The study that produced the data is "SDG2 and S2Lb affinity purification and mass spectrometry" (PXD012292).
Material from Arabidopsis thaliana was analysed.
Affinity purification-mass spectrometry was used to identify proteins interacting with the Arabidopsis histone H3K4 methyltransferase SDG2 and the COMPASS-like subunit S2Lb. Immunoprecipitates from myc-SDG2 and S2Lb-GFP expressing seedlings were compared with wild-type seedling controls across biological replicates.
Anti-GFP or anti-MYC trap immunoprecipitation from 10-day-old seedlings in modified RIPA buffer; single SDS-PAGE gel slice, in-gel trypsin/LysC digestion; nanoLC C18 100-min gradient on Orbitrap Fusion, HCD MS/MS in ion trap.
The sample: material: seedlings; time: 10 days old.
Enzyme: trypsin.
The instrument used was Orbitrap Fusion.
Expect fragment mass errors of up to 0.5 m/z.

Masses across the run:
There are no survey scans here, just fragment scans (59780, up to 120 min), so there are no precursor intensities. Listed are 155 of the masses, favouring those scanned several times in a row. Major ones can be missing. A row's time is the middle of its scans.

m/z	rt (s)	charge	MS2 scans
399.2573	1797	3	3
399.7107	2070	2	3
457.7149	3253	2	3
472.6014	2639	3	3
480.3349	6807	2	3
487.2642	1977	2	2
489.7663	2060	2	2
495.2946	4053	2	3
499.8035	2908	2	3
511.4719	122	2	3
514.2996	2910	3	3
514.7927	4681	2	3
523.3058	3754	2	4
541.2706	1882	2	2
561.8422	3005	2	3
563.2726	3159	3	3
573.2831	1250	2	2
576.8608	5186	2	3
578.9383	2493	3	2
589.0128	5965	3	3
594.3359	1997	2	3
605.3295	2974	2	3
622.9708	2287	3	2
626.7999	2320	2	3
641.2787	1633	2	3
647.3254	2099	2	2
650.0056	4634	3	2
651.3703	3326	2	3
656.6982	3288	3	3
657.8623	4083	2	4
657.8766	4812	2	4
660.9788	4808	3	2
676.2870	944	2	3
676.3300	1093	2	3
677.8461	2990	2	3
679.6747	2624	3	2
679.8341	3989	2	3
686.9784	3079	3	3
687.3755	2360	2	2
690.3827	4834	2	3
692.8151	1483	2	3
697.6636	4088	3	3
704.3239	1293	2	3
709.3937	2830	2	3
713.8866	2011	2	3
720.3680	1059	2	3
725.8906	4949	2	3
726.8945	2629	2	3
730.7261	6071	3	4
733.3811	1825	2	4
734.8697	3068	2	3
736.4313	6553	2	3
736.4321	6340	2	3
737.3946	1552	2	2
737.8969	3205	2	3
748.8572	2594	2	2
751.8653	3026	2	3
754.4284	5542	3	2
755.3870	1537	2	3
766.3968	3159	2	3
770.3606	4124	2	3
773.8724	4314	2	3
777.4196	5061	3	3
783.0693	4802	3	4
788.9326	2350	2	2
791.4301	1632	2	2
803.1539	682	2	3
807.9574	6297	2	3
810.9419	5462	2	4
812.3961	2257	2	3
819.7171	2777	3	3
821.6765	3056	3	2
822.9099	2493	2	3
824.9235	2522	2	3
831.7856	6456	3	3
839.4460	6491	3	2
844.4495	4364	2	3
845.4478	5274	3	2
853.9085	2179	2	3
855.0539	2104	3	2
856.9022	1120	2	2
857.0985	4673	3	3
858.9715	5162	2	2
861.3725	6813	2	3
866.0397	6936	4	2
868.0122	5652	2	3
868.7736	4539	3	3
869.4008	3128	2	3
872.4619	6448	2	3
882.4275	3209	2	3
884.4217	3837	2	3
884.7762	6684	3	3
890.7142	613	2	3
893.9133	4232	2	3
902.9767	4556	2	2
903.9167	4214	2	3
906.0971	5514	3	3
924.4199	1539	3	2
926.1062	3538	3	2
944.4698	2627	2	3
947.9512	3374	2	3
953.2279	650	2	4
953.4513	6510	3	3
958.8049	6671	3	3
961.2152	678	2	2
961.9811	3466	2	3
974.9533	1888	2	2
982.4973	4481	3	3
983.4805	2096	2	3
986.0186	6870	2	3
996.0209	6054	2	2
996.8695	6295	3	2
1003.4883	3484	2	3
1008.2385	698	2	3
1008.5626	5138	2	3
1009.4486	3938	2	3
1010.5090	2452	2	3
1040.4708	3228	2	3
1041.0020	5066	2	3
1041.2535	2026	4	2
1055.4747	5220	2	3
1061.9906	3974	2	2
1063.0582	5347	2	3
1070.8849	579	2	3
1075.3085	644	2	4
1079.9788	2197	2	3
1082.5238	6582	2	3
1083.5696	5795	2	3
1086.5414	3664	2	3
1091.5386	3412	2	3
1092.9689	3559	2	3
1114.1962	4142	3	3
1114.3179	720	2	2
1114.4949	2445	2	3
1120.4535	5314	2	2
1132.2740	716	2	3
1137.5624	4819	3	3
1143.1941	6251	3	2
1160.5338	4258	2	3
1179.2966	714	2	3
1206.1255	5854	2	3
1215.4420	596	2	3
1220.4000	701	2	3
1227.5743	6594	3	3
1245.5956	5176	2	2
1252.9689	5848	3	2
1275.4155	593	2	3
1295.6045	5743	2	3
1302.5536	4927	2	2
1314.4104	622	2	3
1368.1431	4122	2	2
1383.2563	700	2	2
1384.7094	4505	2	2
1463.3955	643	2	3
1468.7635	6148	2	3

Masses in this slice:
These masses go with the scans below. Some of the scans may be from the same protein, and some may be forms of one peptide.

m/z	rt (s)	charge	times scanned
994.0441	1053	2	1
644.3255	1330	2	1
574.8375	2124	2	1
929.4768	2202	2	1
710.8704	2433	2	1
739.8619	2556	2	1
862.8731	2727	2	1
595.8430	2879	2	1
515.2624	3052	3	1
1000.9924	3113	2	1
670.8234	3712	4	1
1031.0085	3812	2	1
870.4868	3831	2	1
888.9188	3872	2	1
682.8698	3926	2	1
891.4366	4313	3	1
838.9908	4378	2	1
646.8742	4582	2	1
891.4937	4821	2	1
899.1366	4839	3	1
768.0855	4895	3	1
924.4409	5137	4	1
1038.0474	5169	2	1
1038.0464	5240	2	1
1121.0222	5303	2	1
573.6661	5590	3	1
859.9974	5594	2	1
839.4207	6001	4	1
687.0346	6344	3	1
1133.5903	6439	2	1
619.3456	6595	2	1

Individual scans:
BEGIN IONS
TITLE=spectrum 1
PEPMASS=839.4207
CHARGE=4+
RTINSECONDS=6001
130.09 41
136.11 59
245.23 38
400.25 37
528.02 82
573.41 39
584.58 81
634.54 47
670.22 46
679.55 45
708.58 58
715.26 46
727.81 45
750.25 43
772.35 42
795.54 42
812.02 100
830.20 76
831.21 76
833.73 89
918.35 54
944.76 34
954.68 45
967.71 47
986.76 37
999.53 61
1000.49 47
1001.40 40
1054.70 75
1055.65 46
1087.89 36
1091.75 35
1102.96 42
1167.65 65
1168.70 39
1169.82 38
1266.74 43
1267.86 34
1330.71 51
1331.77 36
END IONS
Labelled peaks: 136.11 immonium Y, 528.02 b9++, 584.58 b10++, 833.73 b15++, 999.53 y7, 1000.49 y7 iso1, 1054.70 b9, 1055.65 b9 iso1, 1167.65 b10, 1168.70 b10 iso1, 1266.74 b11, 1267.86 b11 iso1, 1330.71 y10, 1331.77 y10 iso1
Possible peptides:
  VVLQRDDVELVAVNDPFITTEYMTYM(+15.99)FK at M+2	possible, 40%
  VVLQRDDVELVAVNDPFITTEYM(+15.99)TYMFK at M+2	unlikely, 25%

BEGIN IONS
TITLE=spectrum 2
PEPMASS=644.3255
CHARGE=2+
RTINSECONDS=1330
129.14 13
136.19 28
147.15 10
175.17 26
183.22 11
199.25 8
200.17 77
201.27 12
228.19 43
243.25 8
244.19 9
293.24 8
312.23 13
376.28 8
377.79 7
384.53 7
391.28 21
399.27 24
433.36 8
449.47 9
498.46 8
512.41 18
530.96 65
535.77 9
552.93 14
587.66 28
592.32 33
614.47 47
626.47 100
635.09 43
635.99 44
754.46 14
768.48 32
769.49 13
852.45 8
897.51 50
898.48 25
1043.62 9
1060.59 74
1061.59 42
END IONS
Labelled peaks: 136.19 immonium Y, 175.17 y1, 200.17 a2, 228.19 b2, 312.23 y2, 391.28 b3, 399.27 y3, 449.47 y7++, 512.41 y4, 530.96 y8++, 587.66 y9++, 635.09 p-H2O++, 768.48 y6, 769.49 y6 iso1, 897.51 y7, 898.48 y7 iso1, 1043.62 y8-NH3, 1060.59 y8, 1061.59 y8 iso1
Possible peptides:
  NLYEQQLSHR	confident, 99%

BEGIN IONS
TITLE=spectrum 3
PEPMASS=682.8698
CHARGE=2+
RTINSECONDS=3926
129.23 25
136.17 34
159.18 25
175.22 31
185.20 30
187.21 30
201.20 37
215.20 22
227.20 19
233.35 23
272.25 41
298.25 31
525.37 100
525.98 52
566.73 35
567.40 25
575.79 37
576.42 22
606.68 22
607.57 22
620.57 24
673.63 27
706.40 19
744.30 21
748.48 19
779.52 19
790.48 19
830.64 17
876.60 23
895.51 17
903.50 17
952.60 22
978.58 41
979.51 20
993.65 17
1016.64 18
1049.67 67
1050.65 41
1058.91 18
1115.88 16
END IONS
Labelled peaks: 175.22 y1, 187.21 a2, 215.20 b2, 298.25 b3-H2O, 525.37 y9++, 575.79 y10++, 620.57 y5, 748.48 y6, 895.51 y7, 952.60 y8, 1049.67 y9, 1050.65 y9 iso1
Possible peptides:
  ITTPGFQANLFR	confident, 99%

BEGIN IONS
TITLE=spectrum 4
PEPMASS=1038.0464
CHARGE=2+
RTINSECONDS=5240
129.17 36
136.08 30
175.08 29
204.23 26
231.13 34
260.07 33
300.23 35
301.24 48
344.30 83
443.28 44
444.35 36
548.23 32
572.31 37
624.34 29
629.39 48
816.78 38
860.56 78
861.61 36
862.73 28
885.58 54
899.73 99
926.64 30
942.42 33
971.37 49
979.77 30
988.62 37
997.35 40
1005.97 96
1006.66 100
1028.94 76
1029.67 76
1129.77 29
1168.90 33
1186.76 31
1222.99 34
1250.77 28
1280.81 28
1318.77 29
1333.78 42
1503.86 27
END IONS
Labelled peaks: 129.17 y1-H2O, 231.13 b2, 344.30 b3, 443.28 b4, 548.23 y5, 572.31 b5, 629.39 b6, 885.58 y8, 1028.94 p-H2O++, 1186.76 y11, 1333.78 y12, 1503.86 y14
Possible peptides:
  (+26.02)-FGIVEGLM(+15.99)TTVHSITATQK	probable, 90%

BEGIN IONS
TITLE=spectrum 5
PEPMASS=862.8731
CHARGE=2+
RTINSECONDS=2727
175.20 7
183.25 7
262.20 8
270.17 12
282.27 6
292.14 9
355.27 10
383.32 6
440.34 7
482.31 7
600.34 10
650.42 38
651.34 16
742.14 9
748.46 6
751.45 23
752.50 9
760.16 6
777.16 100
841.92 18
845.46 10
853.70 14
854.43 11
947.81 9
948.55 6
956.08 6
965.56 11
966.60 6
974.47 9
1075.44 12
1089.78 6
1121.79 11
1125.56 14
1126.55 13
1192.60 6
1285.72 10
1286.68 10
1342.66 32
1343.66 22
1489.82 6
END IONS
Labelled peaks: 175.20 y1, 262.20 y2, 270.17 b3, 355.27 a4, 383.32 b4, 440.34 b5, 482.31 y4, 600.34 b6, 650.42 y6, 651.34 y6 iso1, 751.45 y7, 752.50 y7 iso1, 777.16 y14++, 948.55 y9-NH3, 965.56 y9, 966.60 y9 iso1, 974.47 b9, 1075.44 b10, 1125.56 y10, 1285.72 y11, 1286.68 y11 iso1, 1342.66 y12, 1343.66 y12 iso1
Possible peptides:
  GDPLGC(+57.02)C(+57.02)DVTPAGYSR	confident, 99%

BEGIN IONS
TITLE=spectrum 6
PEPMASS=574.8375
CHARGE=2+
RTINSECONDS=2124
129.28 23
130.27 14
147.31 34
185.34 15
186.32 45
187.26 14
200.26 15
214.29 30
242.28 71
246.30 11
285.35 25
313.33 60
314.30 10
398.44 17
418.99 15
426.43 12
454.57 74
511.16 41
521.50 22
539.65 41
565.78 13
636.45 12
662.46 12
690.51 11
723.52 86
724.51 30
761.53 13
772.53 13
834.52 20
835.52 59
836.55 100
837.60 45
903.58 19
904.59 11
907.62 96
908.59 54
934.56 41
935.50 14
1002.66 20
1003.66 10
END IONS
Labelled peaks: 129.28 b2, 147.31 y1, 214.29 a3, 242.28 b3, 246.30 y2, 285.35 a4, 313.33 b4, 418.99 y7++, 426.43 b5, 454.57 y8++, 511.16 y9++, 521.50 y4, 539.65 y10++, 565.78 p-H2O++, 636.45 y5, 723.52 y6, 724.51 y6 iso1, 836.55 y7, 837.60 y7 iso1, 903.58 b9, 904.59 b9 iso1, 907.62 y8, 908.59 y8 iso1, 1002.66 b10
Possible peptides:
  AGIALSDKFVK	confident, 99%

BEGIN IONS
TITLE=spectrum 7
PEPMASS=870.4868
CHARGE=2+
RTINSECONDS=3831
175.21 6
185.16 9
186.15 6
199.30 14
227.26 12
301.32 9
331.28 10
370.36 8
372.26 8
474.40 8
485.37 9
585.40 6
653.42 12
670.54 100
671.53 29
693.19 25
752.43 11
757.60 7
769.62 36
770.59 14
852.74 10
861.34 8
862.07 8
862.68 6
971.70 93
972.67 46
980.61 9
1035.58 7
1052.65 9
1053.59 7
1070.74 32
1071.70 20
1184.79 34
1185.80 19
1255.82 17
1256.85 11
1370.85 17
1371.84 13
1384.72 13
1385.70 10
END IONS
Labelled peaks: 175.21 y1, 185.16 b2, 474.40 y4, 485.37 b5, 653.42 b7-NH3, 670.54 y6, 671.53 y6 iso1, 752.43 b8-NH3, 769.62 y7, 770.59 y7 iso1, 852.74 y8-H2O, 861.34 p-H2O++, 971.70 y9, 972.67 y9 iso1, 1052.65 b11-H2O, 1070.74 y10, 1071.70 y10 iso1, 1184.79 y11, 1185.80 y11 iso1, 1255.82 y12, 1256.85 y12 iso1, 1370.85 y13, 1371.84 y13 iso1
Possible peptides:
  LAGQDANVTTVPVSVLR	confident, 99%

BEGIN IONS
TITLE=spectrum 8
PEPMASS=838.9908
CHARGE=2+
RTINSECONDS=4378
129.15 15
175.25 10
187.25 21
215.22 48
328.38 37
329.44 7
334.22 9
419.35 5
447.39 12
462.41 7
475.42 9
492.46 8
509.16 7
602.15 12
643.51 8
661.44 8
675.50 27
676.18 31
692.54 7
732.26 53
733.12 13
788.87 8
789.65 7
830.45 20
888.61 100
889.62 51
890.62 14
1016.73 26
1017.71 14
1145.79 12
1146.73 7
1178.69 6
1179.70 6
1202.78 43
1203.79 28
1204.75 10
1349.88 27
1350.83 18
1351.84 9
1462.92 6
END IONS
Labelled peaks: 175.25 y1, 187.25 a2, 215.22 b2, 328.38 b3, 447.39 a4, 475.42 b4, 492.46 y4, 509.16 y9++, 602.15 y11++, 643.51 b6-H2O, 661.44 b6, 675.50 y6-NH3 or y12++, 692.54 y6, 732.26 y13++, 788.87 y14++, 888.61 y8, 889.62 y8 iso1, 1016.73 y9, 1017.71 y9 iso1, 1145.79 y10, 1146.73 y10 iso1, 1202.78 y11, 1203.79 y11 iso1, 1349.88 y12, 1350.83 y12 iso1, 1462.92 y13
Possible peptides:
  TLLFGEKPVTVFGIR	confident, 99%

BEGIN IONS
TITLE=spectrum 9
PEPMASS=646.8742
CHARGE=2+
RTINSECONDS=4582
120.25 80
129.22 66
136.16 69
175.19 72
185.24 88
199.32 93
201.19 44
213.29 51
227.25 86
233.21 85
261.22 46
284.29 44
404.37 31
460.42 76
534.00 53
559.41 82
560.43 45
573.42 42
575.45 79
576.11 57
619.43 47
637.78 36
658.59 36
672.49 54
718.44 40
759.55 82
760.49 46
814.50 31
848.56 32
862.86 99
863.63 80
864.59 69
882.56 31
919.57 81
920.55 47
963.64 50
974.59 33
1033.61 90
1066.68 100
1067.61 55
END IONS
Labelled peaks: 120.25 immonium F, 175.19 y1, 199.32 a2, 227.25 b2, 460.42 y8++, 534.00 y9++, 637.78 p-H2O++, 658.59 y6, 718.44 b6-H2O, 759.55 y7, 760.49 y7 iso1, 919.57 y8, 920.55 y8 iso1, 1066.68 y9, 1067.61 y9 iso1
Possible peptides:
  LLFC(+57.02)TTGVLLR	confident, 99%

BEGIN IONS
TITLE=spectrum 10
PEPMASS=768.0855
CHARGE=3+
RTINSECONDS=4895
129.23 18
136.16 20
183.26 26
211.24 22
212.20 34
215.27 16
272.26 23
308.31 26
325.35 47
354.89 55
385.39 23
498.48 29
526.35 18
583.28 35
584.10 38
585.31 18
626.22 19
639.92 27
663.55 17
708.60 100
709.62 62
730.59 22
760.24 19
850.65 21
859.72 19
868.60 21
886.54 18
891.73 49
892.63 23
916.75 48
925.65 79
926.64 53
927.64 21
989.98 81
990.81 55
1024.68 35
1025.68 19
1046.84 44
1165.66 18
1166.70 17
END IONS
Labelled peaks: 212.20 b2, 272.26 y2, 308.31 b3-NH3, 325.35 b3, 354.89 y6++, 385.39 y3, 498.48 y4, 583.28 b10++, 639.92 b11++, 708.60 y6, 850.65 y7-H2O or y15-H2O++, 859.72 y15++, 868.60 y7, 925.65 y8, 926.64 y8 iso1, 989.98 y17++, 1024.68 y9, 1025.68 y9 iso1, 1165.66 b10, 1166.70 b10 iso1
Possible peptides:
  NPLFIQEHADIVGC(+57.02)PIILPR	confident, 99%

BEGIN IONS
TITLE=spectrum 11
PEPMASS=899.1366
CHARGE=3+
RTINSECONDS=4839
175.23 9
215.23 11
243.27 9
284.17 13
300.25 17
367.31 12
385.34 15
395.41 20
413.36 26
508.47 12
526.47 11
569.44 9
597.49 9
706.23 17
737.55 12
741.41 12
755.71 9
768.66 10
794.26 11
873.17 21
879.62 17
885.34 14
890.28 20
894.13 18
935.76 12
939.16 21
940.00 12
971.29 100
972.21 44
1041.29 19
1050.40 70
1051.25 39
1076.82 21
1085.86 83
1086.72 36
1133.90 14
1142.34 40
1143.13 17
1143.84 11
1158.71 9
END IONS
Labelled peaks: 215.23 a2, 243.27 b2, 300.25 b3, 385.34 a4, 395.41 b4-H2O, 413.36 b4, 508.47 b5-H2O, 526.47 b5, 569.44 a6, 597.49 b6, 737.55 b8-H2O, 755.71 b8, 794.26 y16++, 873.17 y18++, 879.62 y9, 971.29 y20++, 1041.29 y22-H2O++, 1050.40 y22++, 1076.82 y23-H2O++, 1085.86 y23++, 1142.34 y24++, 1158.71 y12
Possible peptides:
  ELGLLAGTPVGTSLIDAHAGGVGVM(+15.99)ESK	probable, 90%

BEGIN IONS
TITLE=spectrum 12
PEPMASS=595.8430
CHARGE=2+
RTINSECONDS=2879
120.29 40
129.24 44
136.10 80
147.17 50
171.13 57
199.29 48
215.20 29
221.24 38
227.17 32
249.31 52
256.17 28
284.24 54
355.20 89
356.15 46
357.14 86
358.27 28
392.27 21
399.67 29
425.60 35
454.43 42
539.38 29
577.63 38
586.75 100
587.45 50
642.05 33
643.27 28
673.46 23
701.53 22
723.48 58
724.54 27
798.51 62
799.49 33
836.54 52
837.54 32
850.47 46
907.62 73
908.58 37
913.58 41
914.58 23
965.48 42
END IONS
Against scan 6, the neutral mass is about 42.01 Da heavier. The peaks in common include that scan's y1, y6, y7, y8, y8++ and y10++. Shifted by that mass: that scan's b2 to 171.13, b3 to 284.24, b4 to 355.20.
Labelled peaks: 120.29 immonium F, 129.24 y1-H2O, 147.17 y1, 171.13 b2, 256.17 a3, 284.24 b3, 355.20 b4, 454.43 y8++, 539.38 y10++, 586.75 p-H2O++, 723.48 y6, 724.54 y6 iso1, 798.51 b8, 799.49 b8 iso1, 836.54 y7, 837.54 y7 iso1, 907.62 y8, 908.58 y8 iso1
Possible peptides:
  (+42.01)-AGIALSDKFVK	probable, 85%

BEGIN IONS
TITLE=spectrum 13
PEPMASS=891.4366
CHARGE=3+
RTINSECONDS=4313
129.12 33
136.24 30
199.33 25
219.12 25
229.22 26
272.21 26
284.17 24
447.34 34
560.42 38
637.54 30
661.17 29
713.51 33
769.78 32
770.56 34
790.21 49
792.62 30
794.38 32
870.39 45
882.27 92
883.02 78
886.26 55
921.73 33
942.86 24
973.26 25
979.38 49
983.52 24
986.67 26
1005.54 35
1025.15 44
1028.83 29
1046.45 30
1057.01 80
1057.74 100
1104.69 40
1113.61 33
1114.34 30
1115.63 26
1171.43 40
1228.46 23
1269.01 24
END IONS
Labelled peaks: 136.24 immonium Y, 219.12 b2, 447.34 b4, 560.42 b5, 713.51 y13++, 886.26 y16++, 921.73 y17++, 973.26 y9, 979.38 y18++, 983.52 b10-H2O, 1028.83 y19++, 1113.61 y21++
Possible peptides:
  M(+15.99)ANNLGVDAVFVYTTSGHM(+15.99)ASLVSR	unlikely, 35%

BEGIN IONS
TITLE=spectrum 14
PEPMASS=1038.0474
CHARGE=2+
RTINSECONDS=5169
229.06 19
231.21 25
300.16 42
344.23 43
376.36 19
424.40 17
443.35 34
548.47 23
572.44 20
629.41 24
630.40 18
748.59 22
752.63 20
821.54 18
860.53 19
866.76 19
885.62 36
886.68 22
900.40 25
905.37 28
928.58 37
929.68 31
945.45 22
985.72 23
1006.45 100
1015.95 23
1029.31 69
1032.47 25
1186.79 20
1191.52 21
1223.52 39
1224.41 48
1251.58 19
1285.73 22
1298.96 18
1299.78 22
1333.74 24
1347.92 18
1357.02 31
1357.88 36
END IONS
The same precursor as scan 4. Shared peaks include scan 4's b3, b4, b5, b6, y5, y8, y11 and y12.
Labelled peaks: 231.21 b2, 344.23 b3, 376.36 y3, 443.35 b4, 548.47 y5, 572.44 b5, 629.41 b6, 748.59 y7, 752.63 y14++, 866.76 y16++, 885.62 y8, 886.68 y8 iso1, 1029.31 p-H2O++, 1186.79 y11, 1299.78 a12, 1333.74 y12
Possible peptides:
  (+26.02)-FGIVEGLM(+15.99)TTVHSITATQK	probable, 85%

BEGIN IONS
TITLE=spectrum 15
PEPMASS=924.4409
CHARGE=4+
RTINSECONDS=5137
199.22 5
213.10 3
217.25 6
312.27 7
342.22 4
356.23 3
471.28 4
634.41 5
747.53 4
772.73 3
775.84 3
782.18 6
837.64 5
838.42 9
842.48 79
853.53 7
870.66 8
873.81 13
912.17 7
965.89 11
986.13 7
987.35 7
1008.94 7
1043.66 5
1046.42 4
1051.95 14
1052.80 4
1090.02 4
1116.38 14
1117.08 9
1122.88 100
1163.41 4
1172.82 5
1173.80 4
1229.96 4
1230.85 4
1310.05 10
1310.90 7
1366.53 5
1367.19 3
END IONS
Labelled peaks: 213.10 y3++, 217.25 b2, 312.27 b3-H2O, 853.53 y7, 873.81 y22+++, 965.89 y24+++, 987.35 y17++, 1051.95 y18++ or y26+++, 1090.02 y27+++, 1116.38 y19++, 1172.82 y20++, 1229.96 y21++, 1310.05 y22++
Possible peptides:
  ESIPDEEYIC(+57.02)NLEEAEMVRPGEHITILTYSR at M+1	possible, 60%
  ESIPDEEYIC(+57.02)N(+0.98)LEEAEMVRPGEHITILTYSR	unlikely, 30%

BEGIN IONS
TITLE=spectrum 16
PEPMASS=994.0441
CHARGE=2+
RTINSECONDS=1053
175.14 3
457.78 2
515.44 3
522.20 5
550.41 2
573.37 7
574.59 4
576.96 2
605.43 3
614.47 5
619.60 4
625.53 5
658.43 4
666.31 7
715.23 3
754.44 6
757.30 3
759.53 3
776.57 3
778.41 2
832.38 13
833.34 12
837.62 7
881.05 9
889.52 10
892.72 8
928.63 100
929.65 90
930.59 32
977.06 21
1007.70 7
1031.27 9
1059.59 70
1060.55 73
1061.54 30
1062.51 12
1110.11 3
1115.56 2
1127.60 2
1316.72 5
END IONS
Labelled peaks: 175.14 y1, 550.41 y4, 1115.56 y9
Possible peptides:
  DRVLKLM(+15.99)GELHELVYR	unlikely, 35%

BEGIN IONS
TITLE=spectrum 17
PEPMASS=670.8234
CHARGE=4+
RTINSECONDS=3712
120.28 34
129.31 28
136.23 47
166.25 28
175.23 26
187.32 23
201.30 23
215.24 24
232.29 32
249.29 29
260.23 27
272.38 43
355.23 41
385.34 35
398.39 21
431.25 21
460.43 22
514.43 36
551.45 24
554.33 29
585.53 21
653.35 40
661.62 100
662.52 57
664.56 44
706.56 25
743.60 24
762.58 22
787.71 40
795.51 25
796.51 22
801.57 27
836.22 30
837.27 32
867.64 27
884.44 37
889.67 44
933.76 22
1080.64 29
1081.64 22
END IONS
Labelled peaks: 120.28 immonium F, 175.23 y1, 272.38 y2, 385.34 y3, 398.39 b7++, 514.43 y4, 554.33 b5, 661.62 b12-H2O++, 795.51 b7, 889.67 b17-H2O++
Possible peptides:
  DHPGM(+15.99)IQVFLGQNGGLDAEGNELPR	likely, 70%

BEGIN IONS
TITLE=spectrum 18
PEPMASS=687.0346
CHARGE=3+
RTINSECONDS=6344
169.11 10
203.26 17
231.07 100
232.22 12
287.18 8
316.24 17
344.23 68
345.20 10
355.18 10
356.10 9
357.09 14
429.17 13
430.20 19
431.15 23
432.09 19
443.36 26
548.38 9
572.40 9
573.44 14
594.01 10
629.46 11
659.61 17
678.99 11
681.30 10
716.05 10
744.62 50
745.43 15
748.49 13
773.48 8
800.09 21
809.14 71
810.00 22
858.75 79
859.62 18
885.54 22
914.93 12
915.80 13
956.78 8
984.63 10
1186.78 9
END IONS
Relative to scan 4, the neutral mass is about 16.00 Da lighter. Recurring here: scan 4's b2, b3, b4, b5, b6, y5, y8 and y11.
Labelled peaks: 203.26 a2, 231.07 b2, 316.24 a3, 344.23 b3, 430.20 y4-NH3, 443.36 b4, 548.38 y5, 572.40 b5, 594.01 y11++, 629.46 b6, 659.61 y12++, 681.30 p-H2O+++, 716.05 y13++, 744.62 y14++, 748.49 y7, 800.09 y15-H2O++, 809.14 y15++, 858.75 y16++, 885.54 y8, 914.93 y17++, 984.63 y9, 1186.78 y11
Possible peptides:
  (+26.02)-FGIVEGLMTTVHSITATQK	probable, 90%

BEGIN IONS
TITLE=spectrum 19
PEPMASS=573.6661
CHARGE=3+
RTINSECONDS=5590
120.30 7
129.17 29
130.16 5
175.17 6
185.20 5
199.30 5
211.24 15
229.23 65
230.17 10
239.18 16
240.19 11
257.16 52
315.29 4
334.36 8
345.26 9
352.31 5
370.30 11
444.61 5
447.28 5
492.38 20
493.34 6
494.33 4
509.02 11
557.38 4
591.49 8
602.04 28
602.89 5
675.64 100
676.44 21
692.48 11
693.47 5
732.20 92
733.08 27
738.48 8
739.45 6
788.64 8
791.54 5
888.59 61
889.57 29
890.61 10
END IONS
Relative to scan 8, this peptide measures about 42.01 Da heavier. Recurring here: that scan's y1, y4, y6, y8, y9++, y11++, y13++ and y14++. Moved by the same mass: that scan's b2 to 257.16, b3 to 370.30.
Labelled peaks: 129.17 b2++, 175.17 y1, 229.23 a2, 239.18 b2-H2O, 257.16 b2, 345.26 y3, 352.31 b3-H2O, 370.30 b3, 492.38 y4, 493.34 y4 iso1, 509.02 y9++, 591.49 y5, 602.04 y11++, 675.64 y12++, 692.48 y6, 693.47 y6 iso1, 732.20 y13++, 788.64 y14++, 791.54 y7, 888.59 y8, 889.57 y8 iso1
Possible peptides:
  (+42.01)-TLLFGEKPVTVFGIR	probable, 85%

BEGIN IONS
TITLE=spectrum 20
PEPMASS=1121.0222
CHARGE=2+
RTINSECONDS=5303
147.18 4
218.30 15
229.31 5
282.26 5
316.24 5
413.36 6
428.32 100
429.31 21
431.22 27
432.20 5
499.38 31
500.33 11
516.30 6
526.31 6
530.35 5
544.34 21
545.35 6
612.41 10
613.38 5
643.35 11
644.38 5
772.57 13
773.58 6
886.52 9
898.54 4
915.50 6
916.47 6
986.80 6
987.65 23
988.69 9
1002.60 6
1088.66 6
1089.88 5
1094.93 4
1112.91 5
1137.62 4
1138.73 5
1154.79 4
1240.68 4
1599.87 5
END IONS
Labelled peaks: 147.18 y1, 218.30 y2, 316.24 b3, 413.36 b4-H2O, 428.32 y4, 429.31 y4 iso1, 431.22 b4, 432.20 b4 iso1, 499.38 y5, 500.33 y5 iso1, 516.30 a5, 526.31 b5-H2O, 544.34 b5, 545.35 b5 iso1, 612.41 y6, 613.38 y6 iso1, 643.35 b6, 644.38 b6 iso1, 772.57 y7, 773.58 y7 iso1, 886.52 y8, 898.54 b9-NH3, 915.50 b9, 987.65 y9, 988.69 y9 iso1, 1002.60 b10, 1088.66 y10
Possible peptides:
  SDLDIVSNASC(+47.98)TTNC(+57.02)LAPLAK	probable, 90%

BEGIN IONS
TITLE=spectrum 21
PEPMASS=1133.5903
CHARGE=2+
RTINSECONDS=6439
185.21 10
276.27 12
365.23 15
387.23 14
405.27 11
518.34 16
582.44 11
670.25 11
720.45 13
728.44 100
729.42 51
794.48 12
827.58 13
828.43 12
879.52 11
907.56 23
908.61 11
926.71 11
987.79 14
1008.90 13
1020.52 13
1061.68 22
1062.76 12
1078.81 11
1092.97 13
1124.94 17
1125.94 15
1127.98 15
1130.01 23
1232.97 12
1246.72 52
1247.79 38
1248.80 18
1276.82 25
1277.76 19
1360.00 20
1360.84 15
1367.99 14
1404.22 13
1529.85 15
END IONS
Labelled peaks: 276.27 y2, 387.23 y3-H2O, 405.27 y3, 518.34 y4, 720.45 b6-NH3, 728.44 y6, 729.42 y6 iso1, 794.48 b7, 827.58 y7, 879.52 a8, 907.56 b8, 908.61 b8 iso1, 1020.52 b9, 1061.68 y9, 1062.76 y9 iso1, 1124.94 p-H2O++, 1246.72 y11, 1247.79 y11 iso1, 1360.00 y12, 1360.84 y12 iso1, 1529.85 y14
Possible peptides:
  LC(+57.02)GFMQGLIGQYAVPILEEK	confident, 99%

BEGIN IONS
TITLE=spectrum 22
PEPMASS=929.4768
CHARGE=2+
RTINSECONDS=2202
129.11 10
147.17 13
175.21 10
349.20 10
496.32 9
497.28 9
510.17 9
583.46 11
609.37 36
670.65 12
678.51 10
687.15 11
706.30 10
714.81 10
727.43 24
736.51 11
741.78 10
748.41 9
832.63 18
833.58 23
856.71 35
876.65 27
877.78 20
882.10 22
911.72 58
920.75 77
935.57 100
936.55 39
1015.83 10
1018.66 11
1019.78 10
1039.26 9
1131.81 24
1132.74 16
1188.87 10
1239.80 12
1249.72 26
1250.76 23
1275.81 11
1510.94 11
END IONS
Labelled peaks: 129.11 a1 or y1-H2O, 147.17 y1, 349.20 y3, 496.32 y4, 510.17 b4 or b9++, 583.46 y5, 609.37 b5, 670.65 y6, 678.51 a6, 706.30 b6, 727.43 y7, 856.71 b16++, 911.72 y9, 920.75 p-H2O++, 1018.66 b9, 1131.81 b10, 1132.74 b10 iso1, 1188.87 b11, 1249.72 y12, 1250.76 y12 iso1, 1275.81 b12
Possible peptides:
  RHESVPLQAIGSSFSDK	confident, 99%

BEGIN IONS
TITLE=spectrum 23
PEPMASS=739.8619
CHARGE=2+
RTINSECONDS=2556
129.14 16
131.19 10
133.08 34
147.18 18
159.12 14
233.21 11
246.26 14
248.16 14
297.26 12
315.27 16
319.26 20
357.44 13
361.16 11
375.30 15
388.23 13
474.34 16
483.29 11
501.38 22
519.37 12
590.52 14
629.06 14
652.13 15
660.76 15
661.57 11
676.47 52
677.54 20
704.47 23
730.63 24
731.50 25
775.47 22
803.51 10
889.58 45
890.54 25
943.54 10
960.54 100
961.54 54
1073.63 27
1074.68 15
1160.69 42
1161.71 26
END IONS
Labelled peaks: 129.14 y1-H2O, 131.19 a2, 147.18 y1, 159.12 b2, 246.26 y2, 319.26 b3, 375.30 y3, 388.23 b4-H2O, 474.34 y4, 501.38 b5-H2O, 519.37 b5, 676.47 y6, 677.54 y6 iso1, 704.47 b7, 775.47 y7, 803.51 b8, 889.58 y8, 943.54 y9-NH3, 960.54 y9, 961.54 y9 iso1, 1073.63 y10, 1074.68 y10 iso1, 1160.69 y11, 1161.71 y11 iso1
Possible peptides:
  SAC(+57.02)SLANVSDVEVK	confident, 99%

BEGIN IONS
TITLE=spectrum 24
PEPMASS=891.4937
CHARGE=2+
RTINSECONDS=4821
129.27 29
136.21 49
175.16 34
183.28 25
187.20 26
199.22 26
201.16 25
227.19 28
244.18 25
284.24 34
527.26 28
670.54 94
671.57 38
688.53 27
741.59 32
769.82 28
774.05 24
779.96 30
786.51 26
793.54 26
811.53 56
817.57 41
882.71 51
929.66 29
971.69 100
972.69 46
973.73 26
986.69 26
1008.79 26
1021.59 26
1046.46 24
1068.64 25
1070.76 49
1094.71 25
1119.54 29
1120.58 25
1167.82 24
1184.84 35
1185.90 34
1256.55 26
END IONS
Compared with scan 7, this peptide measures about 42.01 Da heavier. The peaks in common include scan 7's y1, y6, y9, y10 and y11. Moved by the same mass: that scan's b2 to 227.19, b5 to 527.26.
Labelled peaks: 175.16 y1, 199.22 a2, 227.19 b2, 284.24 b3, 527.26 b5, 670.54 y6, 671.57 y6 iso1, 793.54 b8-H2O, 811.53 b8, 882.71 p-H2O++, 971.69 y9, 972.69 y9 iso1, 1070.76 y10, 1094.71 b11-H2O, 1167.82 y11-NH3, 1184.84 y11
Possible peptides:
  (+42.01)-LAGQDANVTTVPVSVLR	likely, 75%

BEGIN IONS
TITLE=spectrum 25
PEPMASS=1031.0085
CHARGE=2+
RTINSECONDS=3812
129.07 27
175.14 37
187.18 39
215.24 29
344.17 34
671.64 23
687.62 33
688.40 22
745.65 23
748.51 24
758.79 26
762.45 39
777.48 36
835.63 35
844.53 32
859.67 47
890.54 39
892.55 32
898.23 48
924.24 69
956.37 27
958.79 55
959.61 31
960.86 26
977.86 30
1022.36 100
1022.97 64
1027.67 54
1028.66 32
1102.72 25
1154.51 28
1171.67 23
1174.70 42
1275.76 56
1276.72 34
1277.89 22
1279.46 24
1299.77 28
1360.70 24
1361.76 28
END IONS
Labelled peaks: 175.14 y1, 187.18 a2, 215.24 b2, 344.17 b3, 745.65 y12++, 762.45 y6, 859.67 y14++, 890.54 y7, 924.24 y15++, 1022.36 p-H2O++, 1027.67 y8, 1028.66 y8 iso1, 1171.67 b10, 1174.70 y9, 1275.76 y10, 1276.72 y10 iso1, 1299.77 b11
Possible peptides:
  TIELDDVTFHQC(+57.02)VNLTR	confident, 99%

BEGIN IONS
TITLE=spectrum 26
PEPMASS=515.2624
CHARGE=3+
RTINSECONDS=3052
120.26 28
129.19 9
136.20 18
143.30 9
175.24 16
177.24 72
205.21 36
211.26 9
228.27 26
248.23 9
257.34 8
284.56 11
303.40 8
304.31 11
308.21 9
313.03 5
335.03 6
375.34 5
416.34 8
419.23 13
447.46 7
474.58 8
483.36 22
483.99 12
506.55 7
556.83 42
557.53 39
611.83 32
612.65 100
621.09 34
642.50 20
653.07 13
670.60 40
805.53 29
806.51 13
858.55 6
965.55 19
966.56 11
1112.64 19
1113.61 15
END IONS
Labelled peaks: nothing assigned
Possible peptides: unidentified

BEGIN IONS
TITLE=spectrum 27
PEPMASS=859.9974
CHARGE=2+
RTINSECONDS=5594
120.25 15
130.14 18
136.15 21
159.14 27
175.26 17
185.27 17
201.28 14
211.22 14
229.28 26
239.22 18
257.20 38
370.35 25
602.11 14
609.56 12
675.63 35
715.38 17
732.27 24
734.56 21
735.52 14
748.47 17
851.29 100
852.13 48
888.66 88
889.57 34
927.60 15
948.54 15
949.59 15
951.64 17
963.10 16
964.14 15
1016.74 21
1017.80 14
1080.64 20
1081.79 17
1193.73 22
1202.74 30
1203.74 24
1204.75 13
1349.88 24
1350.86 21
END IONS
Labelled peaks: 120.25 immonium F, 175.26 y1, 229.28 a2, 239.22 b2-H2O, 257.20 b2, 370.35 b3, 602.11 y11++, 675.63 y12++, 732.27 y13++, 851.29 p-H2O++, 888.66 y8, 889.57 y8 iso1, 1016.74 y9, 1017.80 y9 iso1, 1202.74 y11, 1203.74 y11 iso1, 1349.88 y12, 1350.86 y12 iso1
Possible peptides:
  (+42.01)-TLLFGEKPVTVFGIR	unlikely, 35%

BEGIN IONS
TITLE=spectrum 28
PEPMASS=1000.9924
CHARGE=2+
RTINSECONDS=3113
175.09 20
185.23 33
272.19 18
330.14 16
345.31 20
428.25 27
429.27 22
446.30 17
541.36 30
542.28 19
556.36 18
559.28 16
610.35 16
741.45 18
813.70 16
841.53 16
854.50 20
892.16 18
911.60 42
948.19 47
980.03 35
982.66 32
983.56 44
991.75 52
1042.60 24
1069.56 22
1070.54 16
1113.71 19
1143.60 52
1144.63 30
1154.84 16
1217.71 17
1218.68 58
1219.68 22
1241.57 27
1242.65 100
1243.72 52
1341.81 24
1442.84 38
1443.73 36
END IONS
Labelled peaks: 175.09 y1, 345.31 b3, 428.25 b4-H2O, 446.30 b4, 541.36 b5-H2O, 559.28 b5, 741.45 b7-H2O, 841.53 b8-NH3, 854.50 y7, 991.75 p-H2O++, 1042.60 y9, 1143.60 y10, 1144.63 y10 iso1, 1217.71 b12-NH3, 1242.65 y11, 1243.72 y11 iso1, 1341.81 y12, 1442.84 y13, 1443.73 y13 iso1
Possible peptides:
  SEQTITVVTSTSDTTFQR	confident, 99%

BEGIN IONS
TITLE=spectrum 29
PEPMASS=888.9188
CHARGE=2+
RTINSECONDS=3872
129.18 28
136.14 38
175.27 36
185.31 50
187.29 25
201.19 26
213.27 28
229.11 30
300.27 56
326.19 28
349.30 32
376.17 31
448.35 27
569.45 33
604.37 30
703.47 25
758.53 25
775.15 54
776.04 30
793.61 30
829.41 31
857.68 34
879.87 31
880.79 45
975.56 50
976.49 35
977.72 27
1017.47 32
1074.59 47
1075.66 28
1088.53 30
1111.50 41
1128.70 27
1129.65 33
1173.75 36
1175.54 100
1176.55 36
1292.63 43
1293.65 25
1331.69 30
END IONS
Labelled peaks: nothing assigned
Possible peptides: unknown

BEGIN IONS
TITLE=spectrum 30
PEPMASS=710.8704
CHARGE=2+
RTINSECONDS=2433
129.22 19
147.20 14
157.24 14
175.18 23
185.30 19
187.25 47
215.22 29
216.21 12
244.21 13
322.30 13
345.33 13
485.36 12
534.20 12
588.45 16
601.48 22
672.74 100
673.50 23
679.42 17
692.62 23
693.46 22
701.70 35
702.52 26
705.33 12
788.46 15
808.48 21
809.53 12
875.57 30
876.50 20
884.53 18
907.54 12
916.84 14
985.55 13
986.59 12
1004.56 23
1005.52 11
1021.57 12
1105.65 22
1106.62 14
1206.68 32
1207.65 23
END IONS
Labelled peaks: 157.24 y1-H2O, 175.18 y1, 187.25 a2, 215.22 b2, 345.33 y3, 588.45 y5, 701.70 p-H2O++, 788.46 y7, 875.57 y8, 876.50 y8 iso1, 1004.56 y9, 1005.52 y9 iso1, 1105.65 y10, 1106.62 y10 iso1, 1206.68 y11, 1207.65 y11 iso1
Possible peptides:
  TLTTESSLQDGLR	confident, 99%

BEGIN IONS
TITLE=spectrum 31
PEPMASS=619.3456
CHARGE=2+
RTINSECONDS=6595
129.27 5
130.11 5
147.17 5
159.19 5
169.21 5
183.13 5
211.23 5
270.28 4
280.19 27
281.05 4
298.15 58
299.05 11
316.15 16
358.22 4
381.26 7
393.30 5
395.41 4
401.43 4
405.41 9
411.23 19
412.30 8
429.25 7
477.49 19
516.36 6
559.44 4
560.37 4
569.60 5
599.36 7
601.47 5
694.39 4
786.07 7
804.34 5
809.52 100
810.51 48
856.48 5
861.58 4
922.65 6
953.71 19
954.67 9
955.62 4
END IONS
Labelled peaks: 147.17 y1, 298.15 b3-H2O, 316.15 b3, 381.26 y3, 405.41 y7++, 411.23 b4-H2O, 429.25 b4, 599.36 y5, 694.39 y6-H2O, 809.52 y7, 810.51 y7 iso1, 922.65 y8
Possible peptides:
  (+42.01)-ATTIPLFASFK	confident, 99%

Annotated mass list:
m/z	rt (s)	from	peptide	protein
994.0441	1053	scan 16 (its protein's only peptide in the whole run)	DRVLKLM(+15.99)GELHELVYR (only a guess)	AtMg00880, if the peptide is right (rests on one peptide)
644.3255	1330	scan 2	NLYEQQLSHR	FGGY carbohydrate kinase domain-containing protein (A0A5S9XZF4)
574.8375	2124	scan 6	AGIALSDKFVK	GAPC2 (or a close relative)
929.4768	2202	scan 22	RHESVPLQAIGSSFSDK	PKP1
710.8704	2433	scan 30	TLTTESSLQDGLR	PNG1
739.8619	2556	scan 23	SAC(+57.02)SLANVSDVEVK	FGGY carbohydrate kinase domain-containing protein (A0A5S9XZF4)
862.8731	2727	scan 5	GDPLGC(+57.02)C(+57.02)DVTPAGYSR	HDA15
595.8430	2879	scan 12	(+42.01)-AGIALSDKFVK	GAPC2 (or a close relative)
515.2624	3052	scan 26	unknown	-
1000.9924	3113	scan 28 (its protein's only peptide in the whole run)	SEQTITVVTSTSDTTFQR	DPB (rests on one peptide)
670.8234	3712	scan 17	DHPGM(+15.99)IQVFLGQNGGLDAEGNELPR (uncertain)	CESA3, if the peptide is right
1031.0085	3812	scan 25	TIELDDVTFHQC(+57.02)VNLTR	AP2M
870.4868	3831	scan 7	LAGQDANVTTVPVSVLR	hypothetical protein (A0A7G2F3G0)
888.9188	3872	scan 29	unknown	-
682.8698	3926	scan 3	ITTPGFQANLFR	PNG1
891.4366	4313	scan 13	M(+15.99)ANNLGVDAVFVYTTSGHM(+15.99)ASLVSR (only a guess)	PKP1, if the peptide is right
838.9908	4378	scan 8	TLLFGEKPVTVFGIR	GAPC2 (or a close relative)
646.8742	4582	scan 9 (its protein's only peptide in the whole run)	LLFC(+57.02)TTGVLLR	At2g35920 (or a close relative) (rests on one peptide)
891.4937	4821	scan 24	(+42.01)-LAGQDANVTTVPVSVLR (uncertain)	hypothetical protein (A0A7G2F3G0), if the peptide is right
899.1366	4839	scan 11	ELGLLAGTPVGTSLIDAHAGGVGVM(+15.99)ESK	FGGY carbohydrate kinase domain-containing protein (A0A5S9XZF4)
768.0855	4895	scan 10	NPLFIQEHADIVGC(+57.02)PIILPR	FGGY carbohydrate kinase domain-containing protein (A0A5S9XZF4)
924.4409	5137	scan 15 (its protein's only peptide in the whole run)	ESIPDEEYIC(+57.02)NLEEAEMVRPGEHITILTYSR at M+1 (uncertain)	E1-BETA-2 (rests on one peptide)
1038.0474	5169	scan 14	(+26.02)-FGIVEGLM(+15.99)TTVHSITATQK	GAPC2 (or a close relative)
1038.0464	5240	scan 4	(+26.02)-FGIVEGLM(+15.99)TTVHSITATQK	GAPC2 (or a close relative)
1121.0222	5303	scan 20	SDLDIVSNASC(+47.98)TTNC(+57.02)LAPLAK	GAPC2 (or a close relative)
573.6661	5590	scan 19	(+42.01)-TLLFGEKPVTVFGIR	GAPC2 (or a close relative)
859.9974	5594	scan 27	(+42.01)-TLLFGEKPVTVFGIR (only a guess)	GAPC2 (or a close relative), if the peptide is right
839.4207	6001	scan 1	VVLQRDDVELVAVNDPFITTEYMTYM(+15.99)FK at M+2 (only a guess)	GAPC2 (or a close relative), if the peptide is right
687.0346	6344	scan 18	(+26.02)-FGIVEGLMTTVHSITATQK	GAPC2 (or a close relative)
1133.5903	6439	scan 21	LC(+57.02)GFMQGLIGQYAVPILEEK	hypothetical protein (A0A7G2F3G0)
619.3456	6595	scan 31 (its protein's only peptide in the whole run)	(+42.01)-ATTIPLFASFK	Calcium load-activated calcium channel (A0A384L106) (rests on one peptide)

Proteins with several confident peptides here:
- Scans 2, 10, 11 and 23: 4 peptides of FGGY carbohydrate kinase domain-containing protein (C24_LOCUS19723, A0A5S9XZF4). These scans cover residues 70-83, 264-291, 485-504 and 562-571 of its 579 residues.
- Scans 3 and 30: 2 peptides of Peptide-N(4)-(N-acetyl-beta-glucosaminyl)asparagine amidase (PNG1, Q9FGY9). These scans cover residues 345-357 and 683-694 of its 721 residues.
- Scans 4, 6, 8, 12, 14, 18, 19 and 20: 4 peptides of Glyceraldehyde-3-phosphate dehydrogenase GAPC2, cytosolic (GAPC2, Q9FX54). These scans cover residues 70-84, 146-166, 172-190 and 303-313 of its 338 residues. Each could also come from a close relative. Scans 1 and 27 may belong here too.
- Scans 7 and 21: 2 peptides of hypothetical protein (AT9943_LOCUS17567, A0A7G2F3G0). These scans cover residues 579-598 and 655-671 of its 752 residues. Scan 24 may belong here too.